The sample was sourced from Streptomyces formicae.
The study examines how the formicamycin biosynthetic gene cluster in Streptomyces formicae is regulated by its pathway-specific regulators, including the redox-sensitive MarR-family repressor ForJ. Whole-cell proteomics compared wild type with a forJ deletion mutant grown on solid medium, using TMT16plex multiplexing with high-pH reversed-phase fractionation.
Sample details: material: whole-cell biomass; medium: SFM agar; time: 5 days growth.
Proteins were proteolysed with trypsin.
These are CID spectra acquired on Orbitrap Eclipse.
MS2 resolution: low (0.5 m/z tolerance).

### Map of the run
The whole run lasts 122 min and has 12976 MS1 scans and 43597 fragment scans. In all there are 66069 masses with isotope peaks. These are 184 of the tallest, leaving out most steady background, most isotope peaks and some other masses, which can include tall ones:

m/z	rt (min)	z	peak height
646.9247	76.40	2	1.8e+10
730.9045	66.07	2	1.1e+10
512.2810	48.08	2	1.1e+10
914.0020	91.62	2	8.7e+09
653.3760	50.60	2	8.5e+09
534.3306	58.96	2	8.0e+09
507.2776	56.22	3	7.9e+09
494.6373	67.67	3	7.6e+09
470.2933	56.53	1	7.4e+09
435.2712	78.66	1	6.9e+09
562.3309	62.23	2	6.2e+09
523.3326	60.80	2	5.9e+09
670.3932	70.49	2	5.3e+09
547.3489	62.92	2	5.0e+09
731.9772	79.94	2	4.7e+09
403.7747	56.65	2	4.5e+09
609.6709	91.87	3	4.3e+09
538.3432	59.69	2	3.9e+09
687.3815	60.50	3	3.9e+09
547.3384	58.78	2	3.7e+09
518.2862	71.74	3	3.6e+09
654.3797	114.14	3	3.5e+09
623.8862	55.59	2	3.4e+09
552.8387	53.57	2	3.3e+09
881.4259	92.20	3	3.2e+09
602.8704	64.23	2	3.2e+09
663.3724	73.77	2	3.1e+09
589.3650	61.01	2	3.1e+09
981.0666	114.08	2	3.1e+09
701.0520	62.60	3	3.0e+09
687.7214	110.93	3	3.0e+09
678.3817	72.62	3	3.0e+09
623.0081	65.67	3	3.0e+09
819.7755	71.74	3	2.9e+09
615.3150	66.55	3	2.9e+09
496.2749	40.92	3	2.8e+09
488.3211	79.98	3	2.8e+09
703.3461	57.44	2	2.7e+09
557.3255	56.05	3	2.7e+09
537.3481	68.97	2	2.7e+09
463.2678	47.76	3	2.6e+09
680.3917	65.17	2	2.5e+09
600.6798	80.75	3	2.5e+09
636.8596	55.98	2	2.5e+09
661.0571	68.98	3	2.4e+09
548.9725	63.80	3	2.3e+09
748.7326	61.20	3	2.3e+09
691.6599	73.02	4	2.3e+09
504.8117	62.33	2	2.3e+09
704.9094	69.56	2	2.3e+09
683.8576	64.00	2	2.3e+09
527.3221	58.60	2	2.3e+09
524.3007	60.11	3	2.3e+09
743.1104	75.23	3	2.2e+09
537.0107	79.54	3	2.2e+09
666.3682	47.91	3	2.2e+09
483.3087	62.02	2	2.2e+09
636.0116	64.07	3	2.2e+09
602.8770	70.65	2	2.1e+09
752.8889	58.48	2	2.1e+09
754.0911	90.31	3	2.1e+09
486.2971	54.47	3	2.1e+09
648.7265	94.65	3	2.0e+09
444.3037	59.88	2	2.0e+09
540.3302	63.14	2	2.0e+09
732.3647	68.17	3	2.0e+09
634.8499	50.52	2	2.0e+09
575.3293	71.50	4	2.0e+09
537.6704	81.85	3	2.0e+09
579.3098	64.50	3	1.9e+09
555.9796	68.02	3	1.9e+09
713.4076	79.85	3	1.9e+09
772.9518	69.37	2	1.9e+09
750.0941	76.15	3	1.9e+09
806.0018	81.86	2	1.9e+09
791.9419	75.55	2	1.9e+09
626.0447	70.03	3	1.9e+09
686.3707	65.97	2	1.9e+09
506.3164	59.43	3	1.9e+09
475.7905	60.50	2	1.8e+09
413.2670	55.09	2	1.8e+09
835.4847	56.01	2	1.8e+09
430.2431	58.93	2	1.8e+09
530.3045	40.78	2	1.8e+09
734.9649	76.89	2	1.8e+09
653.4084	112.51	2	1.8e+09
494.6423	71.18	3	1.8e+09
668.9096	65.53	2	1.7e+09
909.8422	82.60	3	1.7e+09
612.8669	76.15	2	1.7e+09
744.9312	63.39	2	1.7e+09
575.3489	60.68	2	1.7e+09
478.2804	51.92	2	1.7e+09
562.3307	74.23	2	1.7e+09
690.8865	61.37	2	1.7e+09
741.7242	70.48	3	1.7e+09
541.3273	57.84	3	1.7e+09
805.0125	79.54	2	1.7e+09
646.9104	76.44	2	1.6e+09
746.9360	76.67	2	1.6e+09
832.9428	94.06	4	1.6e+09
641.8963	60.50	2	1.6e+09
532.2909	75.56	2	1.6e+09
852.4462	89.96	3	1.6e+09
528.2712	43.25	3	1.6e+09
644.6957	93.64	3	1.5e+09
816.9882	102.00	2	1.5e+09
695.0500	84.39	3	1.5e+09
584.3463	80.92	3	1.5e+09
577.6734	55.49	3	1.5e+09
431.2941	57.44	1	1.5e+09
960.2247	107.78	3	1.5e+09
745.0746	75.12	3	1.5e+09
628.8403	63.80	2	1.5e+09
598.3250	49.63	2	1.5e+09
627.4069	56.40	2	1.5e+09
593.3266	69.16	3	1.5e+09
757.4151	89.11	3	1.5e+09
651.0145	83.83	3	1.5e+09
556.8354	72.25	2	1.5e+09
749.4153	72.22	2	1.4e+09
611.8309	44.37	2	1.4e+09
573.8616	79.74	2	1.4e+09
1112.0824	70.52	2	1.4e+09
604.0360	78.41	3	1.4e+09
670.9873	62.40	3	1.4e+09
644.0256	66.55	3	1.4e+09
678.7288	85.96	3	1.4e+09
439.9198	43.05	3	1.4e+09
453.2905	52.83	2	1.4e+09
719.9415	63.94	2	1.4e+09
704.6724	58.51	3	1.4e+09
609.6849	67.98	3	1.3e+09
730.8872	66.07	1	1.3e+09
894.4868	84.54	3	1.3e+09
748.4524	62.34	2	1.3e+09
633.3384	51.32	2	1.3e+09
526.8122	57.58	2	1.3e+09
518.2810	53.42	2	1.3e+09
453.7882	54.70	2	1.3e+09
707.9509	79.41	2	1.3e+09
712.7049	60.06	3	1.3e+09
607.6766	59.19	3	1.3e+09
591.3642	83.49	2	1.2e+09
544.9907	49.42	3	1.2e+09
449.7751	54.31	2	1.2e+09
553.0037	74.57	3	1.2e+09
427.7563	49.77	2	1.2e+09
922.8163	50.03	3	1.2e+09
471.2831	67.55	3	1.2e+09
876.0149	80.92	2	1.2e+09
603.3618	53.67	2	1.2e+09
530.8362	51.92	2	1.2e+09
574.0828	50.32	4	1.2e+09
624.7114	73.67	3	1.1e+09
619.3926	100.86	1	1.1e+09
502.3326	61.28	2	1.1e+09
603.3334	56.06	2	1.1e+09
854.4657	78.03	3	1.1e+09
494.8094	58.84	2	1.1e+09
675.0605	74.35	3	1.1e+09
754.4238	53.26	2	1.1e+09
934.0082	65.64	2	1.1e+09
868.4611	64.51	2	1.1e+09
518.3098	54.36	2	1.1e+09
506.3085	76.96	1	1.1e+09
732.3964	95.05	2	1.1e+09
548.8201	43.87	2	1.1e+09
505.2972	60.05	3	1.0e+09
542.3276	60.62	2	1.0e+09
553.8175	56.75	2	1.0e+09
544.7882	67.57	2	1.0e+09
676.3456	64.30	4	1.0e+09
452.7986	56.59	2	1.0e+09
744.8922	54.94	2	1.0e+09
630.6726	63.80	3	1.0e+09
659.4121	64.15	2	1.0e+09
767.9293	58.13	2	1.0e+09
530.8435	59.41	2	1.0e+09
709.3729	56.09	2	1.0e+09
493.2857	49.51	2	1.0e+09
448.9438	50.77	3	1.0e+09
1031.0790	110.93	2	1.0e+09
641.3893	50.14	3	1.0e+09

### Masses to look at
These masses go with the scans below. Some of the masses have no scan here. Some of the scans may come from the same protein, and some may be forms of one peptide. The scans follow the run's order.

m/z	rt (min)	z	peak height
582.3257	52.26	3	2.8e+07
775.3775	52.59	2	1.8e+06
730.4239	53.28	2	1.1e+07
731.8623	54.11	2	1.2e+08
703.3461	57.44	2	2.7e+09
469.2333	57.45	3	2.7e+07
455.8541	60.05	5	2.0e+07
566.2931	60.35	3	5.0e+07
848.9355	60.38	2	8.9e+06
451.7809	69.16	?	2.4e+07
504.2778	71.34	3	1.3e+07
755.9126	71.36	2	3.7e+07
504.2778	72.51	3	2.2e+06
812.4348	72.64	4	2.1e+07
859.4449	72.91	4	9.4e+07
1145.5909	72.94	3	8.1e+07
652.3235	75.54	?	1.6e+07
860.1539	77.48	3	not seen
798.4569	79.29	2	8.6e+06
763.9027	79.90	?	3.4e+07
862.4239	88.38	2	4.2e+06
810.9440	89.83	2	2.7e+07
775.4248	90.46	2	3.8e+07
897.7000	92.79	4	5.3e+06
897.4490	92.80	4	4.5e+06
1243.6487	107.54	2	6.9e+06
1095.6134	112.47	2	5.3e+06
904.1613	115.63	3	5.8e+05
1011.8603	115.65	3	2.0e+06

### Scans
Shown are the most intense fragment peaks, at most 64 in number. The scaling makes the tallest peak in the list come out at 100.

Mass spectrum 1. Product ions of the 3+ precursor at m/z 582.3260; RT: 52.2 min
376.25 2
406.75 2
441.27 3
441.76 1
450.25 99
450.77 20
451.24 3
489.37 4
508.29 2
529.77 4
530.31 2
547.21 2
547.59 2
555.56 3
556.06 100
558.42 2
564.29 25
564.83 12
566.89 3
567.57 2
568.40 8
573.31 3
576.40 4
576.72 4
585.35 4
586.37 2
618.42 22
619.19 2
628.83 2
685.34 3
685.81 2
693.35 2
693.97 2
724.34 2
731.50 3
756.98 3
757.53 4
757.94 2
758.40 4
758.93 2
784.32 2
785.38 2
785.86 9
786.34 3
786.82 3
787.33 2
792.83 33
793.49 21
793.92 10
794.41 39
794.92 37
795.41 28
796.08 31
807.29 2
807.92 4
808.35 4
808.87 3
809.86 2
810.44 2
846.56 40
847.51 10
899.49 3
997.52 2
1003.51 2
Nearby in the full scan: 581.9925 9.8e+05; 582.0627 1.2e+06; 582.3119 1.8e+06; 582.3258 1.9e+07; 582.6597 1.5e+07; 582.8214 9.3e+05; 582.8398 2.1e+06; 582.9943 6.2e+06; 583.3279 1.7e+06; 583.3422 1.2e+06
Sequence: [TMTpro]-ALELN[Deamidated]SARPQQGR (99%)
Ion assignments:
450.25,y8++
846.56,b5
564.29,y10++
618.42,b3
847.51,b5 M+1
785.86,b12++
489.37,b2
585.35,y5
757.53,b11++
731.50,b4
899.49,y8
376.25,b1

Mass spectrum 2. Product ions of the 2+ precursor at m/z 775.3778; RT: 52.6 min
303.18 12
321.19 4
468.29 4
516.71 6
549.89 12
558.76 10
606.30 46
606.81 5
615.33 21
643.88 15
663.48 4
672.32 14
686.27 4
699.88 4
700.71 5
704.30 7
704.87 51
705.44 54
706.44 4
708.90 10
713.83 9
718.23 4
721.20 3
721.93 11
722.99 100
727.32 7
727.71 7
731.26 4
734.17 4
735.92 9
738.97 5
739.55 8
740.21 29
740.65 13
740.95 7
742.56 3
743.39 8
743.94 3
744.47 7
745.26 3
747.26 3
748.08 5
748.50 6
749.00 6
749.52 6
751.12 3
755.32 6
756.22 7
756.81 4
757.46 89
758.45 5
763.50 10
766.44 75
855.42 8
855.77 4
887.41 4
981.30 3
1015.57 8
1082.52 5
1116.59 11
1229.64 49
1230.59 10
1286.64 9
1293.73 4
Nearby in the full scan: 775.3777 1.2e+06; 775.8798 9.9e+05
Sequence: [TMTpro]-YTSAC[Carbamidomethyl]QTIGGTS (99%)
Ion assignments:
766.44,parent-H2O++
1229.64,b8
303.18,y4-H2O
1116.59,b7
1230.59,b8 M+1
1286.64,b9
1015.57,b6
727.32,b4
1082.52,y11
321.19,y4
887.41,b5
663.48,y7
468.29,b1

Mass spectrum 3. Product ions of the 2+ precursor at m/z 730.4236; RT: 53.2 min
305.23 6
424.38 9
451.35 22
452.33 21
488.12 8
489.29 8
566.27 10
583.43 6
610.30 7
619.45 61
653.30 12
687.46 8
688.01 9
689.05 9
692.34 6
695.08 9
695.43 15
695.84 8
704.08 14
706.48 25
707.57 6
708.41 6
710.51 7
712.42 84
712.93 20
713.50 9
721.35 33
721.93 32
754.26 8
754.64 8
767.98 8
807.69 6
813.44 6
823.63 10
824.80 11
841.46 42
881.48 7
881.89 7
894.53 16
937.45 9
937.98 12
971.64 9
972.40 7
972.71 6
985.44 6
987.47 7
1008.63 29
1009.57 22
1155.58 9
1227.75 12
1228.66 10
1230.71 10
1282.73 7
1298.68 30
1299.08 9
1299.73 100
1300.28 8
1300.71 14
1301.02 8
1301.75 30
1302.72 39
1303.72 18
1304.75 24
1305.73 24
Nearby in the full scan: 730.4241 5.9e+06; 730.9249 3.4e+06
Sequence: [TMTpro]-FNSTSPAK[TMTpro] (99%)
Ion assignments:
619.45,y3
841.46,b5
721.35,parent-H2O++
1008.63,y7
706.48,y4
451.35,y1
1009.57,b7
452.33,b1
894.53,y6
653.30,b3
566.27,b2
424.38,a1
754.64,b4
707.57,y4 M+1
813.44,a5

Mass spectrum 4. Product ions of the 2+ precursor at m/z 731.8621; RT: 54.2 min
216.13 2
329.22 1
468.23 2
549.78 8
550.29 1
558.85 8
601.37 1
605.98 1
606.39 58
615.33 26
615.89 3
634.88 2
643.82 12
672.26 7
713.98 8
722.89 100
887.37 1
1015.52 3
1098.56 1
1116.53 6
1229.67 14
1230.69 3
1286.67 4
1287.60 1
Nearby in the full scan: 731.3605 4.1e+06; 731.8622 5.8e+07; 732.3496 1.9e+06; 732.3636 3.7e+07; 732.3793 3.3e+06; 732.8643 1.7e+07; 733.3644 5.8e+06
Compared with scan 2, the neutral mass is about 87.03 Da lighter. Shared peaks include that scan's b1, b5, b6, b7, b8 and b9.
Sequence: [TMTpro]-YTSAC[Carbamidomethyl]QTIGGT (99%)
Ion assignments:
722.89,parent-H2O++
1229.67,b8
1116.53,b7
1286.67,b9
1015.52,b6
1230.69,b8 M+1
216.13,y3-H2O
468.23,b1
1098.56,b7-H2O
329.22,y4-H2O
887.37,b5
1287.60,b9 M+1

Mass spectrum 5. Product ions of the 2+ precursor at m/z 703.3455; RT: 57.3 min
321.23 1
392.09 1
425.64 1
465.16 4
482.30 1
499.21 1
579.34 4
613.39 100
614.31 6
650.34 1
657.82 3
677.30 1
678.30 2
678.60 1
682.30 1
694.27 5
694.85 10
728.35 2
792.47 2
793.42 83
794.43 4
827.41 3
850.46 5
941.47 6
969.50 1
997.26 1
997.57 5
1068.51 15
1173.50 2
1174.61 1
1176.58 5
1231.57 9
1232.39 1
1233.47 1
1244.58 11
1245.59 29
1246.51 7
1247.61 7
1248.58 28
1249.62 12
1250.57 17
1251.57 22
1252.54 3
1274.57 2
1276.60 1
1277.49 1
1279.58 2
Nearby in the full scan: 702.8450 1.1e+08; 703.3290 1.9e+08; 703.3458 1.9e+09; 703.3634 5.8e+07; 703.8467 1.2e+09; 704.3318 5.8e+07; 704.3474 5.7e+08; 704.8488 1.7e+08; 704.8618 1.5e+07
Sequence: [TMTpro]-C[Carbamidomethyl]NVDGFAYR (99%)
Ion assignments:
613.39,y5
793.42,b4
1068.51,b7
1231.57,b8
941.47,y8
614.31,y5 M+1
997.57,b6
850.46,b5
465.16,b1
794.43,b4 M+1
579.34,b2
827.41,y7
728.35,y6
1232.39,b8 M+1

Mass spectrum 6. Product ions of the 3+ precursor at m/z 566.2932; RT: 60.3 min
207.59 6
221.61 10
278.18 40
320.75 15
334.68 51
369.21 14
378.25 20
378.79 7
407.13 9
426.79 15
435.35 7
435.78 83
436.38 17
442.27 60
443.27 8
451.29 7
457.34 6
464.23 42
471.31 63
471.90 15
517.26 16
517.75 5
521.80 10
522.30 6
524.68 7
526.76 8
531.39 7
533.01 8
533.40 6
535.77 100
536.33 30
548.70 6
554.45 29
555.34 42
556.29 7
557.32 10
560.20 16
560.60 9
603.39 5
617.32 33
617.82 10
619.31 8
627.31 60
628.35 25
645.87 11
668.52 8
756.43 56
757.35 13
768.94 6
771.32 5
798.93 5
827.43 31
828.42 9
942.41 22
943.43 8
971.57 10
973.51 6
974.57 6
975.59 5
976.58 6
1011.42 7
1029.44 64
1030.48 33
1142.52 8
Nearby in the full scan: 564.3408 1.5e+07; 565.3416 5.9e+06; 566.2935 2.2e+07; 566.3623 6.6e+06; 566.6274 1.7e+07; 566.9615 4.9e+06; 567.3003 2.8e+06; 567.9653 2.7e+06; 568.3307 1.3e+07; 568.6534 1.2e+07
Sequence: [TMTpro]-HLLSDAEYGTMR (99%)
Ion assignments:
535.77,b7++
435.78,b5++
1029.44,y9
471.31,b6++
442.27,b1
627.31,y5
756.43,y6
334.68,b3++
555.34,b2
464.23,y4
278.18,b2++
617.32,b8++
1030.48,y9 M+1
827.43,y7
942.41,y8
378.25,b4++
560.20,parent-H2O+++
471.90,y8++
757.35,y6 M+1
645.87,b9++
221.61,b1++
828.42,y7 M+1
407.13,y3
1142.52,y10
526.76,b7-H2O++
443.27,b1 M+1
668.52,b3
943.43,y8 M+1
619.31,y11-H2O++
556.29,b2 M+1
1011.42,y9-H2O

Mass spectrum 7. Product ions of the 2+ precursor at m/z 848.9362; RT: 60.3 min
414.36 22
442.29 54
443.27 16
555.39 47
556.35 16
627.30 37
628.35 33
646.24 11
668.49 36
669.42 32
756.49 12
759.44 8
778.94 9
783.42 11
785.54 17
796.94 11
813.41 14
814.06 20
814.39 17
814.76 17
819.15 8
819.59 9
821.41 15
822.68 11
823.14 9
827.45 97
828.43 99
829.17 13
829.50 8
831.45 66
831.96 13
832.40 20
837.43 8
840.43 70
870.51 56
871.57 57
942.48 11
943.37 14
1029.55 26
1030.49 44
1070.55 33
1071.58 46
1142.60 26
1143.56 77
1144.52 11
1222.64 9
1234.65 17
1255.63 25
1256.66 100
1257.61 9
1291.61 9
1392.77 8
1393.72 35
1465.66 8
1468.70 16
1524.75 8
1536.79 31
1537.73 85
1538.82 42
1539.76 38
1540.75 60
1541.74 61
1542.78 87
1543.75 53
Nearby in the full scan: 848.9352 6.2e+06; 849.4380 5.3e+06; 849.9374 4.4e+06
Same neutral mass as scan 6, at another charge and at about the same time. Recurring here: scan 6's b2, b3, y5, y6, y7, y8, y9 and y10.
Sequence: [TMTpro]-HLLSDAEYGTMR (99%)
Ion assignments:
827.45,y7
870.51,b5
442.29,b1
555.39,b2
627.30,y5
668.49,b3
1070.55,b7
1029.55,y9
1142.60,y10
1255.63,y11
414.36,a1 or y7++
556.35,b2 M+1
443.27,b1 M+1
756.49,y6
942.48,y8

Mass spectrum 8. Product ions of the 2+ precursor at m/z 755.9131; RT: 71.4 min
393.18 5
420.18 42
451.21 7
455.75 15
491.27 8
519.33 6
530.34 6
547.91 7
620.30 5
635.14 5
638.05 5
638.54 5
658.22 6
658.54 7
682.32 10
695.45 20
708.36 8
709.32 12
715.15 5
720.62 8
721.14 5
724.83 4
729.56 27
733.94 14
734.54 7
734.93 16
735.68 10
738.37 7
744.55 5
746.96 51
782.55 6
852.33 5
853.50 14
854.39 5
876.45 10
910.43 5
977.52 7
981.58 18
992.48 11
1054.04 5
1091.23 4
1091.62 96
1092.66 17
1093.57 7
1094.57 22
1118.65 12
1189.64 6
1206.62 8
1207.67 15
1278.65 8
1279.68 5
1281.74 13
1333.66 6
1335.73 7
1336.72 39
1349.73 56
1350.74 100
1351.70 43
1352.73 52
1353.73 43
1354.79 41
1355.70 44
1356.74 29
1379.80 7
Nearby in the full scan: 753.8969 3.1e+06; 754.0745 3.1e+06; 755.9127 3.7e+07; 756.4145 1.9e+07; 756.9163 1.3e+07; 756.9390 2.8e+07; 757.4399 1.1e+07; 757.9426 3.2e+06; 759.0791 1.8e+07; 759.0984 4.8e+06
Sequence: [TMTpro]-DGGTFAGALIER (99%)
Ion assignments:
1091.62,y11
746.96,parent-H2O++
420.18,b1
1336.72,b11
729.56,y7
1094.57,b9
981.58,b8
1092.66,y11 M+1
1207.67,b10
853.50,b6
876.45,y8
977.52,y9
658.54,y6
782.55,b5
1189.64,b10-H2O
530.34,y4
910.43,b7
854.39,b6 M+1

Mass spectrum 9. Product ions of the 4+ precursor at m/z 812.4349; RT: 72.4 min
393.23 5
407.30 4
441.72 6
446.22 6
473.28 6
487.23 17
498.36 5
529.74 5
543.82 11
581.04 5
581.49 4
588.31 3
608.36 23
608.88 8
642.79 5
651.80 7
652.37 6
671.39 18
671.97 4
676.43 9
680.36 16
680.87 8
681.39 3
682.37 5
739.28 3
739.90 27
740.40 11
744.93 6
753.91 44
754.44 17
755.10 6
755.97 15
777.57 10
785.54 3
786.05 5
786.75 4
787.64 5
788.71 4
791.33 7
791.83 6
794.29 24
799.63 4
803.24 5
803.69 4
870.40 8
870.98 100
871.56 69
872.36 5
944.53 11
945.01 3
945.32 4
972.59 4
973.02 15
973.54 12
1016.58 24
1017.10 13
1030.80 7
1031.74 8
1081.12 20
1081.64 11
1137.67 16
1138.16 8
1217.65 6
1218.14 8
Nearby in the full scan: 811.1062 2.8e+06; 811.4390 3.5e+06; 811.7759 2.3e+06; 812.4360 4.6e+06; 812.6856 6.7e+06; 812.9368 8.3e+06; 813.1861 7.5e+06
Sequence: [TMTpro]-LSNGHC[Carbamidomethyl]LESGFPGPGEVLVNK[TMTpro]PSSR (90%)
Ion assignments:
870.98,y14++
753.91,b11++
794.29,y12++
1016.58,y17++
608.36,b8++
1081.12,y18++
487.23,b6++ or b2-H2O
1137.67,y19++
680.36,b10++
973.54,b6
543.82,b7++
944.53,y15++
676.43,b4
1217.65,y20++
446.22,y4
972.59,b16++

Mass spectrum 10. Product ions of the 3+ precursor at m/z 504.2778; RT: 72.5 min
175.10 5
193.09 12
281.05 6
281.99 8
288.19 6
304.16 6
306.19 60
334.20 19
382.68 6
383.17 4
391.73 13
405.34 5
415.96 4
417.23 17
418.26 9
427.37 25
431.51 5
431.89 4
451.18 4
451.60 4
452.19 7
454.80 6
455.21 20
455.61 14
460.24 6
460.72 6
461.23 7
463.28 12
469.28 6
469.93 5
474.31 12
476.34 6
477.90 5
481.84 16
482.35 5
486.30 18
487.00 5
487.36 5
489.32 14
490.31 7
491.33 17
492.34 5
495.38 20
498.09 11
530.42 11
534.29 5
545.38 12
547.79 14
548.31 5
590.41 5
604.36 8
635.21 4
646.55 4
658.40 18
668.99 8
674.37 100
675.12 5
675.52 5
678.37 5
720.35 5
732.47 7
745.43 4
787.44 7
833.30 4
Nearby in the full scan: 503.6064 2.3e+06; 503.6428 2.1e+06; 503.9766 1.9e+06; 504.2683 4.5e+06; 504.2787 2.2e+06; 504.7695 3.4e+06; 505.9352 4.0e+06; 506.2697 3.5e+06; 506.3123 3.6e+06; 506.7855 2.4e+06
Sequence: [TMTpro]-DGGTFAGALIER (90%)
Ion assignments:
427.37,b6++
658.40,y6
417.23,y3
491.33,b8++
547.79,b9++
455.61,b7++
489.32,y9++
530.42,y4
668.99,b11++
304.16,y2
175.10,y1
534.29,b3
635.21,b4

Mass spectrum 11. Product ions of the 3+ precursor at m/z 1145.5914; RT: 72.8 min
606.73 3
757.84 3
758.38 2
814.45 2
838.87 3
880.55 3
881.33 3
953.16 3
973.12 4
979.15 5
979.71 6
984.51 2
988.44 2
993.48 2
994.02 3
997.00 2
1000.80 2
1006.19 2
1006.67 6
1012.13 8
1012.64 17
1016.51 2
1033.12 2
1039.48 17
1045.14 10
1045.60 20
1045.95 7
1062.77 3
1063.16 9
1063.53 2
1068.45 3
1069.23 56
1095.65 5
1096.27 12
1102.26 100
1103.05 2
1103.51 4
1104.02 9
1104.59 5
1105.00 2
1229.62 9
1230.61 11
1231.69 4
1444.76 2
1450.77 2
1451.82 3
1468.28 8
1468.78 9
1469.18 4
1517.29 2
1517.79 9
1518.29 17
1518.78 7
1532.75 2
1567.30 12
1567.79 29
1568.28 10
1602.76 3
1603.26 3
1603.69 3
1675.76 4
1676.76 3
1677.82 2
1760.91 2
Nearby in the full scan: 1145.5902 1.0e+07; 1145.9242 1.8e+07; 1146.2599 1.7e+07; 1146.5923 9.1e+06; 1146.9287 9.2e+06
Sequence: [TMTpro]-YTSAC[Carbamidomethyl]QTIGGTSGSPVIDDETGK[TMTpro]VVAVN (80%)
Ion assignments:
1567.30,b25++
1104.02,y20++
1229.62,b8
1675.76,b14
1676.76,b14 M+1
880.55,y14++
1450.77,y11
1444.76,b11
1517.29,b24++

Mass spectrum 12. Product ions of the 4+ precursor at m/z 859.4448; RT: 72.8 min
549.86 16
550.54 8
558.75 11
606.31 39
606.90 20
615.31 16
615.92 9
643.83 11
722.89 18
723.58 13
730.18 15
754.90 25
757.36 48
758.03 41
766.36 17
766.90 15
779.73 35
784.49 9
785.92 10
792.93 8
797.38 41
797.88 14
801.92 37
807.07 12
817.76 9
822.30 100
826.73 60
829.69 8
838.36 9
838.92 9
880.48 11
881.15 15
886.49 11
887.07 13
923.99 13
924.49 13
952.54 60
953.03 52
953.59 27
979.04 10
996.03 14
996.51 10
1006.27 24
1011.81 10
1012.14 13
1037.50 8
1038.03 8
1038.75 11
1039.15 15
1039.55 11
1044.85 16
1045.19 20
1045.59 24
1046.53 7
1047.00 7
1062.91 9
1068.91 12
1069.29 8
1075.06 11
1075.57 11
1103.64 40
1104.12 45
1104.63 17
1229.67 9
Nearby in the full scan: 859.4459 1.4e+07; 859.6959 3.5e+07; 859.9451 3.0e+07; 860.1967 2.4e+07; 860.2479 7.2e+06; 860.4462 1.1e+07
Sequence: [TMTpro]-YTSAC[Carbamidomethyl]QTIGGTSGSPVIDDETGK[TMTpro]VVAVN (90%)
Ion assignments:
952.54,y16++
1103.64,y20++
996.03,y17++
887.07,b15++
923.99,y15++
880.48,y14++
1075.06,y19++
838.36,b14++
1229.67,b8
1047.00,y18++

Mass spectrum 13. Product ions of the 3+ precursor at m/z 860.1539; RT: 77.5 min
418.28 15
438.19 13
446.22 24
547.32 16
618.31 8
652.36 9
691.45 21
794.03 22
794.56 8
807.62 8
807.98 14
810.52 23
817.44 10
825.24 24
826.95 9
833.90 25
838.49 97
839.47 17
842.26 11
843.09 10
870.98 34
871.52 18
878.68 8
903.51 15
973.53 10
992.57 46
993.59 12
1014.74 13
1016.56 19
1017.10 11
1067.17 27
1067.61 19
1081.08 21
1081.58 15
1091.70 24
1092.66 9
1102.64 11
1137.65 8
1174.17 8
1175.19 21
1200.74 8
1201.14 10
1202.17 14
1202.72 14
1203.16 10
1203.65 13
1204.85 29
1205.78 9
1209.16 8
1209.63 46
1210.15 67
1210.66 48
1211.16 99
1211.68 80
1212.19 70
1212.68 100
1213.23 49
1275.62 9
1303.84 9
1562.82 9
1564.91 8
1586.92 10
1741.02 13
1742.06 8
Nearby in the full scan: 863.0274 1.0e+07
Against scan 9, the neutral mass is about 668.27 Da lighter. Recurring here: scan 9's y4, y14++, y17++ and y18++.
Sequence: [TMTpro]-LESGFPGPGEVLVNK[TMTpro]PSSR (99%)
Ion assignments:
838.49,b5
992.57,y6 or b7
870.98,y14++
1204.85,y8
1067.17,b15++
1091.70,y7
446.22,y4
810.52,a5
794.03,y12++ or b13++
1081.08,y18++
691.45,b4
1016.56,y17++
839.47,b5 M+1
547.32,b2
418.28,b1
1202.72,b18++
1741.02,y14
973.53,y16++
1586.92,y12 or b13
1092.66,y7 M+1
1275.62,b10
652.36,y9++
1303.84,y9
1205.78,y8 M+1
878.68,y5
1742.06,y14 M+1

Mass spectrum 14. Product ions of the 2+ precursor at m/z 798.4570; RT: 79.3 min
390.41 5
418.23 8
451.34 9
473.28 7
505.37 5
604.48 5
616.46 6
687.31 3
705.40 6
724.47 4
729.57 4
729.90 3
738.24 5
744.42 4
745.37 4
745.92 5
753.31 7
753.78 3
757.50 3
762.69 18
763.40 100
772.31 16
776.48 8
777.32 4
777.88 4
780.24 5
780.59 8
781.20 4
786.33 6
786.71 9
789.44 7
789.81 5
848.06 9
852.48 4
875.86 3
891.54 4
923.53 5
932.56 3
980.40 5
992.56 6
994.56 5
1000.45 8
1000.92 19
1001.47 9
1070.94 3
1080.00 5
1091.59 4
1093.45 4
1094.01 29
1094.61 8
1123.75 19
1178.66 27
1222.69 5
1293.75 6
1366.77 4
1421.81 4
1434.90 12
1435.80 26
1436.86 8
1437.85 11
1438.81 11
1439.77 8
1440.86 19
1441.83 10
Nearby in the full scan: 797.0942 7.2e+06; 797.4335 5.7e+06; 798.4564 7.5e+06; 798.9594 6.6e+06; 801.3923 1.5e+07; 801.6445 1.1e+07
Sequence: [TMTpro]-LSVTFAAEVAQR (99%)
Ion assignments:
1178.66,y11
1123.75,b8
418.23,b1
473.28,y4
789.44,parent-H2O++
992.56,y9
1293.75,b10
705.40,b4
923.53,b6
994.56,b7
1222.69,b9
390.41,a1
505.37,b2
604.48,b3
1421.81,b11
891.54,y8
744.42,y7
1091.59,y10
852.48,b5
687.31,b4-H2O

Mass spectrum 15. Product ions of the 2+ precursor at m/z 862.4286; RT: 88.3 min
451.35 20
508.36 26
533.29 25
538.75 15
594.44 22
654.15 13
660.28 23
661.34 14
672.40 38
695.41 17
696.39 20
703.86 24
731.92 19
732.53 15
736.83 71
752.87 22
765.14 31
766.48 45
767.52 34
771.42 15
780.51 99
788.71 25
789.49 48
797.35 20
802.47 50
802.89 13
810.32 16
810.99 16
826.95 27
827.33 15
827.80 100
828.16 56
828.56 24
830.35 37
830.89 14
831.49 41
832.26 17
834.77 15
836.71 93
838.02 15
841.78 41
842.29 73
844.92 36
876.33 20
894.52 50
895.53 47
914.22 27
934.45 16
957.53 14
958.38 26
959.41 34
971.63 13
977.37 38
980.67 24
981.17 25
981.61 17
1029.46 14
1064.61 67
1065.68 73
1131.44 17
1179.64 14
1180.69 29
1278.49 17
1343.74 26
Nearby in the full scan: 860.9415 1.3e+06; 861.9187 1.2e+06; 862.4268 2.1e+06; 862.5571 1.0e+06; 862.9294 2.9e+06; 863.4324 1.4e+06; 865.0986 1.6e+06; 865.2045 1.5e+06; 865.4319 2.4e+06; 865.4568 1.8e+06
Sequence: [TMTpro]-AAFTAGAGIDYESF (80%)
Ion assignments:
1064.61,b9
894.52,b7
766.48,b5
830.35,y7
958.38,y9
660.28,y5
594.44,b3
695.41,b4
1029.46,y10
1179.64,b10

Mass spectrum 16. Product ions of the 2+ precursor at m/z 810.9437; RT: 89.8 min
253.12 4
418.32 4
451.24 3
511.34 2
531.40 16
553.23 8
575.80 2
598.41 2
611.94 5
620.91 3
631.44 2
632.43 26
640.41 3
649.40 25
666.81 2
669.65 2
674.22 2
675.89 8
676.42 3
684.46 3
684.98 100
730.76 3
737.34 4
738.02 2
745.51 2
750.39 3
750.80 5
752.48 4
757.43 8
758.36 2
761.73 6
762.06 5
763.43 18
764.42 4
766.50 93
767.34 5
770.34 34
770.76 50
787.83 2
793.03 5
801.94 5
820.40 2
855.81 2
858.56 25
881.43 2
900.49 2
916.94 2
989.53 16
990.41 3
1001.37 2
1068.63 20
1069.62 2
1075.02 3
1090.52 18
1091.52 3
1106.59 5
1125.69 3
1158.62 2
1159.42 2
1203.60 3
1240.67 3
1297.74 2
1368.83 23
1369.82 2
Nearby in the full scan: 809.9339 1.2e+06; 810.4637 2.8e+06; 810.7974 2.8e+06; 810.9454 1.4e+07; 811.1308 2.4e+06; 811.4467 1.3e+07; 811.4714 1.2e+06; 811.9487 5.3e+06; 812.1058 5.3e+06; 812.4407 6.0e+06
Sequence: [TMTpro]-LLTPEPLGDGAYA (99%)
Ion assignments:
632.43,b3
858.56,b5
1368.83,b11
1068.63,b7
1090.52,y11
763.43,y8
531.40,b2
989.53,y10
553.23,y6
801.94,parent-H2O++
253.12,y2
418.32,b1
764.42,y8 M+1
1240.67,b9
1091.52,y11 M+1
1203.60,y12
990.41,y10 M+1
1125.69,b8
745.51,y8-H2O
1297.74,b10
1369.82,b11 M+1
1069.62,b7 M+1

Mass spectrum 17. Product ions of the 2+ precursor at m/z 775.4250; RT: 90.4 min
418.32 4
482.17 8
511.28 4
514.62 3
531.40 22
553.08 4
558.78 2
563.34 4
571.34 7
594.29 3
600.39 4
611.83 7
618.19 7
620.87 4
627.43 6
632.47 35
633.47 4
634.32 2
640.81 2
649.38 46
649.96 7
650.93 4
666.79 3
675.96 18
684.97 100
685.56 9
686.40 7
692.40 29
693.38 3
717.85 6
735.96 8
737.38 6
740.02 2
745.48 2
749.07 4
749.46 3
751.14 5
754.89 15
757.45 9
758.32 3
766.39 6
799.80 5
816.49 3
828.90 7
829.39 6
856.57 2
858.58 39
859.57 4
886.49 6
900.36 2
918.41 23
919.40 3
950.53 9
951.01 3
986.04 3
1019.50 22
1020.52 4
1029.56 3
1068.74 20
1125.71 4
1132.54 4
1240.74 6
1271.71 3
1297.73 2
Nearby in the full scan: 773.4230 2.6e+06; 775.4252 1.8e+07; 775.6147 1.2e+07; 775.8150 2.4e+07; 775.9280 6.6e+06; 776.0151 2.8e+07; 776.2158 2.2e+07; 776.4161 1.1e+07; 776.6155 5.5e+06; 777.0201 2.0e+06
Against scan 16, the neutral mass is about 71.04 Da lighter. Recurring here: that scan's b1, b2, b3, b5, b7, b8, b9 and b10. Moved by the same mass: that scan's y6 to 482.17 (y5 here), y8 to 692.40 (y7 here), y10 to 918.41 (y9 here), y11 to 1019.50 (y10 here), y12 to 1132.54 (y11 here).
Sequence: [TMTpro]-LLTPEPLGDGAY (99%)
Ion assignments:
858.58,b5
632.47,b3
692.40,y7
918.41,y9
1019.50,y10
531.40,b2
1068.74,b7
482.17,y5
1240.74,b9
859.57,b5 M+1
1132.54,y11
633.47,b3 M+1
418.32,b1
1125.71,b8
1020.52,y10 M+1
919.40,y9 M+1
693.38,y7 M+1
900.36,y9-H2O
1297.73,b10

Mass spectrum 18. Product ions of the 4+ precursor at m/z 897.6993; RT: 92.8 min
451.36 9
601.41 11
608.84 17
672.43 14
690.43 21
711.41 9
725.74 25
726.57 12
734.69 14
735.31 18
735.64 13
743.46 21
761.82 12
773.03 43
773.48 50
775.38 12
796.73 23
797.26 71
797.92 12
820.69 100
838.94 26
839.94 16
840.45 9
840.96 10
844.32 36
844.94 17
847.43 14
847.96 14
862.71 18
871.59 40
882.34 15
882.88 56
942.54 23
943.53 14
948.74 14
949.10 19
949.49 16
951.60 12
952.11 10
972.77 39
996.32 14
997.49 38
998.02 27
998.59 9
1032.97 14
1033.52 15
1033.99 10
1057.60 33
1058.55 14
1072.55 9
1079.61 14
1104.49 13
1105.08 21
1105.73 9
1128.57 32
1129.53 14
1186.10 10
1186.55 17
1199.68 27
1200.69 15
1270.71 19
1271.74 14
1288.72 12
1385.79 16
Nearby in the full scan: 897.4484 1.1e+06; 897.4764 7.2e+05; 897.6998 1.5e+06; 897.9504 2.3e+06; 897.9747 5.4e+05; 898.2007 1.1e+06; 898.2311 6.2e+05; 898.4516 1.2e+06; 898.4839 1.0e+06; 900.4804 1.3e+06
Sequence: [TMTpro]-TLTDLC[Carbamidomethyl]AHYAVELSDAHDAAADAQAALDVVR via the M+1 peak (99%)
Ion assignments:
820.69,b20+++
797.26,y16++
882.88,b22+++
773.48,b18+++
871.59,y8
972.77,b25+++
997.49,b15++
844.32,b21+++
1057.60,y10
1128.57,y11
1199.68,y12
942.54,y9
743.46,y7
690.43,b9++
1270.71,y13
608.84,b8++
1385.79,y14
1200.69,y12 M+1
1032.97,b16++
1129.53,y11 M+1
943.53,y9 M+1
1271.74,y13 M+1
1058.55,y10 M+1
672.43,y6
1079.61,b7
1104.49,y22++
761.82,y15++
775.38,b11++
601.41,y5

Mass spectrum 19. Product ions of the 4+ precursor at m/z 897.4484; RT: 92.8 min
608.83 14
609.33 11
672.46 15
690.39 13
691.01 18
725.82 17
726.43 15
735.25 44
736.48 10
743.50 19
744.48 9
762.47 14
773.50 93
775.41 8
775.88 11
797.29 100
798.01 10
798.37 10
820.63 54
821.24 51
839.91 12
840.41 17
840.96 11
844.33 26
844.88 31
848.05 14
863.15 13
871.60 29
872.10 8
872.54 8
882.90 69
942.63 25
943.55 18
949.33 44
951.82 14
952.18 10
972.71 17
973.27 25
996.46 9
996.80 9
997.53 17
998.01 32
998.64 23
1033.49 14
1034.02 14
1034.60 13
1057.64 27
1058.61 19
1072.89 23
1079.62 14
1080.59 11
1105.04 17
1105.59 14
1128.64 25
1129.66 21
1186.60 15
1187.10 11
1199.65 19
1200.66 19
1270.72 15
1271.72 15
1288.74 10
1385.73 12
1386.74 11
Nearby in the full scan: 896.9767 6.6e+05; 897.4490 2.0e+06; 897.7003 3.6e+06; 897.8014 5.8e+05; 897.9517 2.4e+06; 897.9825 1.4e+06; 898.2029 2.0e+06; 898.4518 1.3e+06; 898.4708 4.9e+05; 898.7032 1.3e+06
Sequence: [TMTpro]-TLTDLC[Carbamidomethyl]AHYAVELSDAHDAAADAQAALDVVR (99%)
Ion assignments:
797.29,y16++
773.50,b18+++
882.90,b22+++
820.63,b20+++
871.60,y8
1057.64,y10
1128.64,y11
942.63,y9
1129.66,y11 M+1
743.50,y7
1058.61,y10 M+1
1199.65,y12
943.55,y9 M+1
997.53,b15++
672.46,y6
1270.72,y13
1271.72,y13 M+1
608.83,b8++
1079.62,b7
690.39,b9++
1385.73,y14
1080.59,b7 M+1
1386.74,y14 M+1
744.48,y7 M+1
775.41,b11++

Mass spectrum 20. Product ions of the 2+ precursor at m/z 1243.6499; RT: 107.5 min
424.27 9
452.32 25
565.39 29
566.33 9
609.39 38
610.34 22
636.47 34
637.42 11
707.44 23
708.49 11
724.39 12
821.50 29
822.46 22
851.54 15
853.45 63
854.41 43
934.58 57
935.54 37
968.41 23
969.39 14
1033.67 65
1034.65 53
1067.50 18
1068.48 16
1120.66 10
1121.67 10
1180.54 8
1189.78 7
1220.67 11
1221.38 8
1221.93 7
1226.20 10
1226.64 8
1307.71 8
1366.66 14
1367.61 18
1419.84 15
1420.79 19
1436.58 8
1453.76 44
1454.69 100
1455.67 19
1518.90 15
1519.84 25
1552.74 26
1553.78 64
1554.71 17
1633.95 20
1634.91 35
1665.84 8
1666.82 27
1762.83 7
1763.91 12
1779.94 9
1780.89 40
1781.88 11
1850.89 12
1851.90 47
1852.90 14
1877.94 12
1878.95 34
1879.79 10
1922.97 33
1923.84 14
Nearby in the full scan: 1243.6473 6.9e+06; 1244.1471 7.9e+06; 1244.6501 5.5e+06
Sequence: [TMTpro]-FLAANLVSEGLVDEDTFWR (99%)
Ion assignments:
1033.67,b7
853.45,y6
934.58,b6
1034.65,b7 M+1
1453.76,y12
854.41,y6 M+1
609.39,y4
935.54,b6 M+1
636.47,b3
821.50,b5
565.39,b2
1552.74,y13
452.32,b1
707.44,b4
968.41,y7
1633.95,b13
1067.50,y8
1419.84,b11
1518.90,b12
969.39,y7 M+1
1366.66,y11
1877.94,b15
724.39,y5
1850.89,y16
637.42,b3 M+1
708.49,b4 M+1
1220.67,y10-NH3
1120.66,b8
424.27,a1
566.33,b2 M+1
1779.94,y15
1665.84,y14
1180.54,y9
1436.58,y12-NH3
1221.93,a9
1762.83,y15-NH3

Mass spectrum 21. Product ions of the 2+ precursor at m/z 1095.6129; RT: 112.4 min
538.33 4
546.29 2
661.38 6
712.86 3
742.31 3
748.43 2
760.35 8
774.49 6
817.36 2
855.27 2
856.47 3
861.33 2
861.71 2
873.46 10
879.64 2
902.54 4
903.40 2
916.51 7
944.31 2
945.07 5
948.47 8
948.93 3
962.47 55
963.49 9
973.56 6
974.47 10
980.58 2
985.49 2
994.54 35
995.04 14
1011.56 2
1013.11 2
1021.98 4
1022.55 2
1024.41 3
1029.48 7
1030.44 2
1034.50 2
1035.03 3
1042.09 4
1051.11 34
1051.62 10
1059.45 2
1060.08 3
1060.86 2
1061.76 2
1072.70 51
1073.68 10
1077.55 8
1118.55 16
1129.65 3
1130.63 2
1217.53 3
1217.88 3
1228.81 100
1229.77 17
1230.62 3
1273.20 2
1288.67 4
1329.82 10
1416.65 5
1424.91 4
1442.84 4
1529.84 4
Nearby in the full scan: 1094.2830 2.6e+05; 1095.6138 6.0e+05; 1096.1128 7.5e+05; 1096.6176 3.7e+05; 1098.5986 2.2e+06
Sequence: [TMTpro]-VASVIQAVGVTLDSEDVLA (99%)
Ion assignments:
1228.81,b10
962.47,y9
1072.70,b8
1229.77,b10 M+1
1118.55,y11
1073.68,b8 M+1
1329.82,b11
963.49,y9 M+1
973.56,b7
774.49,b5
661.38,b4
1416.65,y14
1529.84,y15
1442.84,b12
902.54,b6
1288.67,y13
1424.91,b12-H2O
1129.65,b9
1217.53,y12
748.43,y7
861.33,y8
1130.63,b9 M+1
546.29,y5
903.40,b6 M+1

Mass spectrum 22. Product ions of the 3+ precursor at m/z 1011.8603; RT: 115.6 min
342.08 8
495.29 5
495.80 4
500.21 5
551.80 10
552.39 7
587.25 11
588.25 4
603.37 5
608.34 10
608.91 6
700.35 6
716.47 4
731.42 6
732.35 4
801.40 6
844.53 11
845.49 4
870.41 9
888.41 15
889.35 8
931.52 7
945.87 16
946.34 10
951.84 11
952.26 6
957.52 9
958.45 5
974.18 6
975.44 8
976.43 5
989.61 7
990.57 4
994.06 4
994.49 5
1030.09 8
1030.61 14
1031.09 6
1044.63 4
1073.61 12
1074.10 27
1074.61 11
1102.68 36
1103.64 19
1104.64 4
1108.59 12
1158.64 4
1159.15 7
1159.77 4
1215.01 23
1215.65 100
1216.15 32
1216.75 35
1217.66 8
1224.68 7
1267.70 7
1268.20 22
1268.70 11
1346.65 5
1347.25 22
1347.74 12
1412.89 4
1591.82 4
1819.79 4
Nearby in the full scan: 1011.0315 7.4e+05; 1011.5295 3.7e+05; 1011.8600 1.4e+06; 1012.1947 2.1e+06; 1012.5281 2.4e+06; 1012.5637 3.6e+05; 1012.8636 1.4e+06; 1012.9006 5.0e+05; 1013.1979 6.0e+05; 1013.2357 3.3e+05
Sequence: [TMTpro]-GALGLSDAILPVYLEEISSTLSGTC[Carbamidomethyl]Y (99%)
Ion assignments:
1215.65,b10 or b21-H2O++
1102.68,b9
1268.20,b22++
1103.64,b9 M+1
888.41,y8
1108.59,b19-H2O++ or b19-NH3++
1073.61,b18++
844.53,b14++
587.25,y5
551.80,b9++
608.34,b10++
957.52,y9-H2O or y17-H2O++
870.41,y8-H2O
1030.09,b17++
975.44,y9
342.08,y2
889.35,y8 M+1
989.61,b8
700.35,y6
801.40,y7
1346.65,y12
976.43,y9 M+1
603.37,b4
500.21,y4
716.47,b5
990.57,b8 M+1
1158.64,b20-H2O++
588.25,y5 M+1

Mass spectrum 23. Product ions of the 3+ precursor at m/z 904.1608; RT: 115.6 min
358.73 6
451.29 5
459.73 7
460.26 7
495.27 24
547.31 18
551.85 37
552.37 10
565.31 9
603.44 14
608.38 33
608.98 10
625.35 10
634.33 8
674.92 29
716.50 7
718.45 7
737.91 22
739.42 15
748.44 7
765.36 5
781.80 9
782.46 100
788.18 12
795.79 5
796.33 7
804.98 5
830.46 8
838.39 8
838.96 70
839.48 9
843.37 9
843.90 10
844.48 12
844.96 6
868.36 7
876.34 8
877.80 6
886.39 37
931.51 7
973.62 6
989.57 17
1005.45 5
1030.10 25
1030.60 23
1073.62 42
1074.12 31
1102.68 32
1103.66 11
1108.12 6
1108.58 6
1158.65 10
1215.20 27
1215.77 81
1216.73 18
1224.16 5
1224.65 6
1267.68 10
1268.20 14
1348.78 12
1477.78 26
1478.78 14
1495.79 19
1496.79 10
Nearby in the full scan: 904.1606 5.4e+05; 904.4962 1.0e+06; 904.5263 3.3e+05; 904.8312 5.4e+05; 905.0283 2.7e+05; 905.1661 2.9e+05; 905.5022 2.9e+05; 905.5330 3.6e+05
Relative to scan 22, the neutral mass is about 323.10 Da lighter. The two peak together, so the shorter may have broken off the longer in the ion source. Shared peaks include that scan's b5, b8, b9, b9++, b10++, b14++, b17++ and b18++. Shifted by that mass: that scan's y8 to 565.31 (y6 here).
Sequence: [TMTpro]-GALGLSDAILPVYLEEISSTLSGT (90%)
Ion assignments:
1215.77,b10
1073.62,b18++
551.85,b9++
608.38,b10++
1102.68,b9
1215.20,b21-H2O++
1477.78,y14-H2O
1030.10,b17++
495.27,b8++
1495.79,y14
547.31,y6-H2O
1216.73,b10 M+1
989.57,b8
1478.78,y14-H2O M+1
603.44,b4
844.48,b14++
788.18,b13++
1103.66,b9 M+1
1267.68,b22++
1158.65,b20-H2O++
1496.79,y14 M+1
565.31,y6
634.33,y7-H2O
716.50,b5
460.26,y5-H2O
973.62,b16++
1108.12,b19-H2O++
358.73,b5++
1224.16,b21++
765.36,y8
1005.45,y10-H2O

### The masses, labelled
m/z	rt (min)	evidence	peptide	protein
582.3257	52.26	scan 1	[TMTpro]-ALELN[Deamidated]SARPQQGR	Serine protease (A0A291QF06)
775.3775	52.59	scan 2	[TMTpro]-YTSAC[Carbamidomethyl]QTIGGTS	Serine protease (A0A291QF06)
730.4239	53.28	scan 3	[TMTpro]-FNSTSPAK[TMTpro]	Desferrioxamine E biosynthesis protein DesD, Siderophore synthetase superfamily, group C, Siderophore synthetase component, ligase (A0A291Q8I5)
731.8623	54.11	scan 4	[TMTpro]-YTSAC[Carbamidomethyl]QTIGGT	Serine protease (A0A291QF06)
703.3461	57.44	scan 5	[TMTpro]-C[Carbamidomethyl]NVDGFAYR	Serine protease (A0A291QF06)
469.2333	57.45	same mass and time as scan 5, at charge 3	[TMTpro]-C[Carbamidomethyl]NVDGFAYR	Serine protease (A0A291QF06)
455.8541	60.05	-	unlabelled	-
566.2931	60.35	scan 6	[TMTpro]-HLLSDAEYGTMR	ahpD
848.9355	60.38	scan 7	[TMTpro]-HLLSDAEYGTMR	ahpD
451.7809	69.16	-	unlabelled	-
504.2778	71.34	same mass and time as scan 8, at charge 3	[TMTpro]-DGGTFAGALIER	Desferrioxamine E biosynthesis protein DesD, Siderophore synthetase superfamily, group C, Siderophore synthetase component, ligase (A0A291Q8I5)
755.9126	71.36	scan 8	[TMTpro]-DGGTFAGALIER	Desferrioxamine E biosynthesis protein DesD, Siderophore synthetase superfamily, group C, Siderophore synthetase component, ligase (A0A291Q8I5)
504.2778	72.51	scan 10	[TMTpro]-DGGTFAGALIER	Desferrioxamine E biosynthesis protein DesD, Siderophore synthetase superfamily, group C, Siderophore synthetase component, ligase (A0A291Q8I5)
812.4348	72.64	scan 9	[TMTpro]-LSNGHC[Carbamidomethyl]LESGFPGPGEVLVNK[TMTpro]PSSR	Serine protease (A0A291QF06)
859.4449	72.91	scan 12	[TMTpro]-YTSAC[Carbamidomethyl]QTIGGTSGSPVIDDETGK[TMTpro]VVAVN	Serine protease (A0A291QF06)
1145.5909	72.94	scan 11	[TMTpro]-YTSAC[Carbamidomethyl]QTIGGTSGSPVIDDETGK[TMTpro]VVAVN (uncertain)	Serine protease (A0A291QF06), if the peptide is right
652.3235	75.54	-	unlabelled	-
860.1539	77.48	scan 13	[TMTpro]-LESGFPGPGEVLVNK[TMTpro]PSSR	Serine protease (A0A291QF06)
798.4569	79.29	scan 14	[TMTpro]-LSVTFAAEVAQR	Desferrioxamine E biosynthesis protein DesD, Siderophore synthetase superfamily, group C, Siderophore synthetase component, ligase (A0A291Q8I5)
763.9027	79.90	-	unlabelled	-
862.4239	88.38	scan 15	[TMTpro]-AAFTAGAGIDYESF (uncertain)	Desferrioxamine E biosynthesis protein DesD, Siderophore synthetase superfamily, group C, Siderophore synthetase component, ligase (A0A291Q8I5), if the peptide is right
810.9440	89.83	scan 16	[TMTpro]-LLTPEPLGDGAYA	Desferrioxamine E biosynthesis protein DesD, Siderophore synthetase superfamily, group C, Siderophore synthetase component, ligase (A0A291Q8I5)
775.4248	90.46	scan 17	[TMTpro]-LLTPEPLGDGAY	Desferrioxamine E biosynthesis protein DesD, Siderophore synthetase superfamily, group C, Siderophore synthetase component, ligase (A0A291Q8I5)
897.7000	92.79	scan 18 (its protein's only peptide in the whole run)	[TMTpro]-TLTDLC[Carbamidomethyl]AHYAVELSDAHDAAADAQAALDVVR via the M+1 peak	Putative DNA polymerase III (A0A291Q4A3) (rests on one peptide)
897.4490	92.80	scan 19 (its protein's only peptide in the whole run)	[TMTpro]-TLTDLC[Carbamidomethyl]AHYAVELSDAHDAAADAQAALDVVR	Putative DNA polymerase III (A0A291Q4A3) (rests on one peptide)
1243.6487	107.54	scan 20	[TMTpro]-FLAANLVSEGLVDEDTFWR	Desferrioxamine E biosynthesis protein DesD, Siderophore synthetase superfamily, group C, Siderophore synthetase component, ligase (A0A291Q8I5)
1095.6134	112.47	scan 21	[TMTpro]-VASVIQAVGVTLDSEDVLA	ahpD
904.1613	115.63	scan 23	[TMTpro]-GALGLSDAILPVYLEEISSTLSGT	Desferrioxamine E biosynthesis protein DesD, Siderophore synthetase superfamily, group C, Siderophore synthetase component, ligase (A0A291Q8I5)
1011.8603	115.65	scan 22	[TMTpro]-GALGLSDAILPVYLEEISSTLSGTC[Carbamidomethyl]Y	Desferrioxamine E biosynthesis protein DesD, Siderophore synthetase superfamily, group C, Siderophore synthetase component, ligase (A0A291Q8I5)

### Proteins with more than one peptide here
- Scans 1, 2, 4, 5, 9, 12 and 13: 7 peptides of Serine protease (KY5_5120, A0A291QF06). These scans cover residues 68-92, 142-154, 169-177 and 191-218 of its 283 residues. Scan 11 may belong here too.
- Scans 3, 8, 10, 14, 16, 17, 20, 22 and 23: 8 peptides of Desferrioxamine E biosynthesis protein DesD, Siderophore synthetase superfamily, group C, Siderophore synthetase component, ligase (KY5_2924, A0A291Q8I5). These scans cover residues 35-47, 98-123, 245-256, 278-285, 393-404 and 503-521 of its 588 residues. Scan 15 may belong here too.
- Scans 6, 7 and 21: 2 peptides of Alkyl hydroperoxide reductase AhpD (ahpD, A0A291QFF7). These scans cover residues 89-100 and 158-176 of its 176 residues.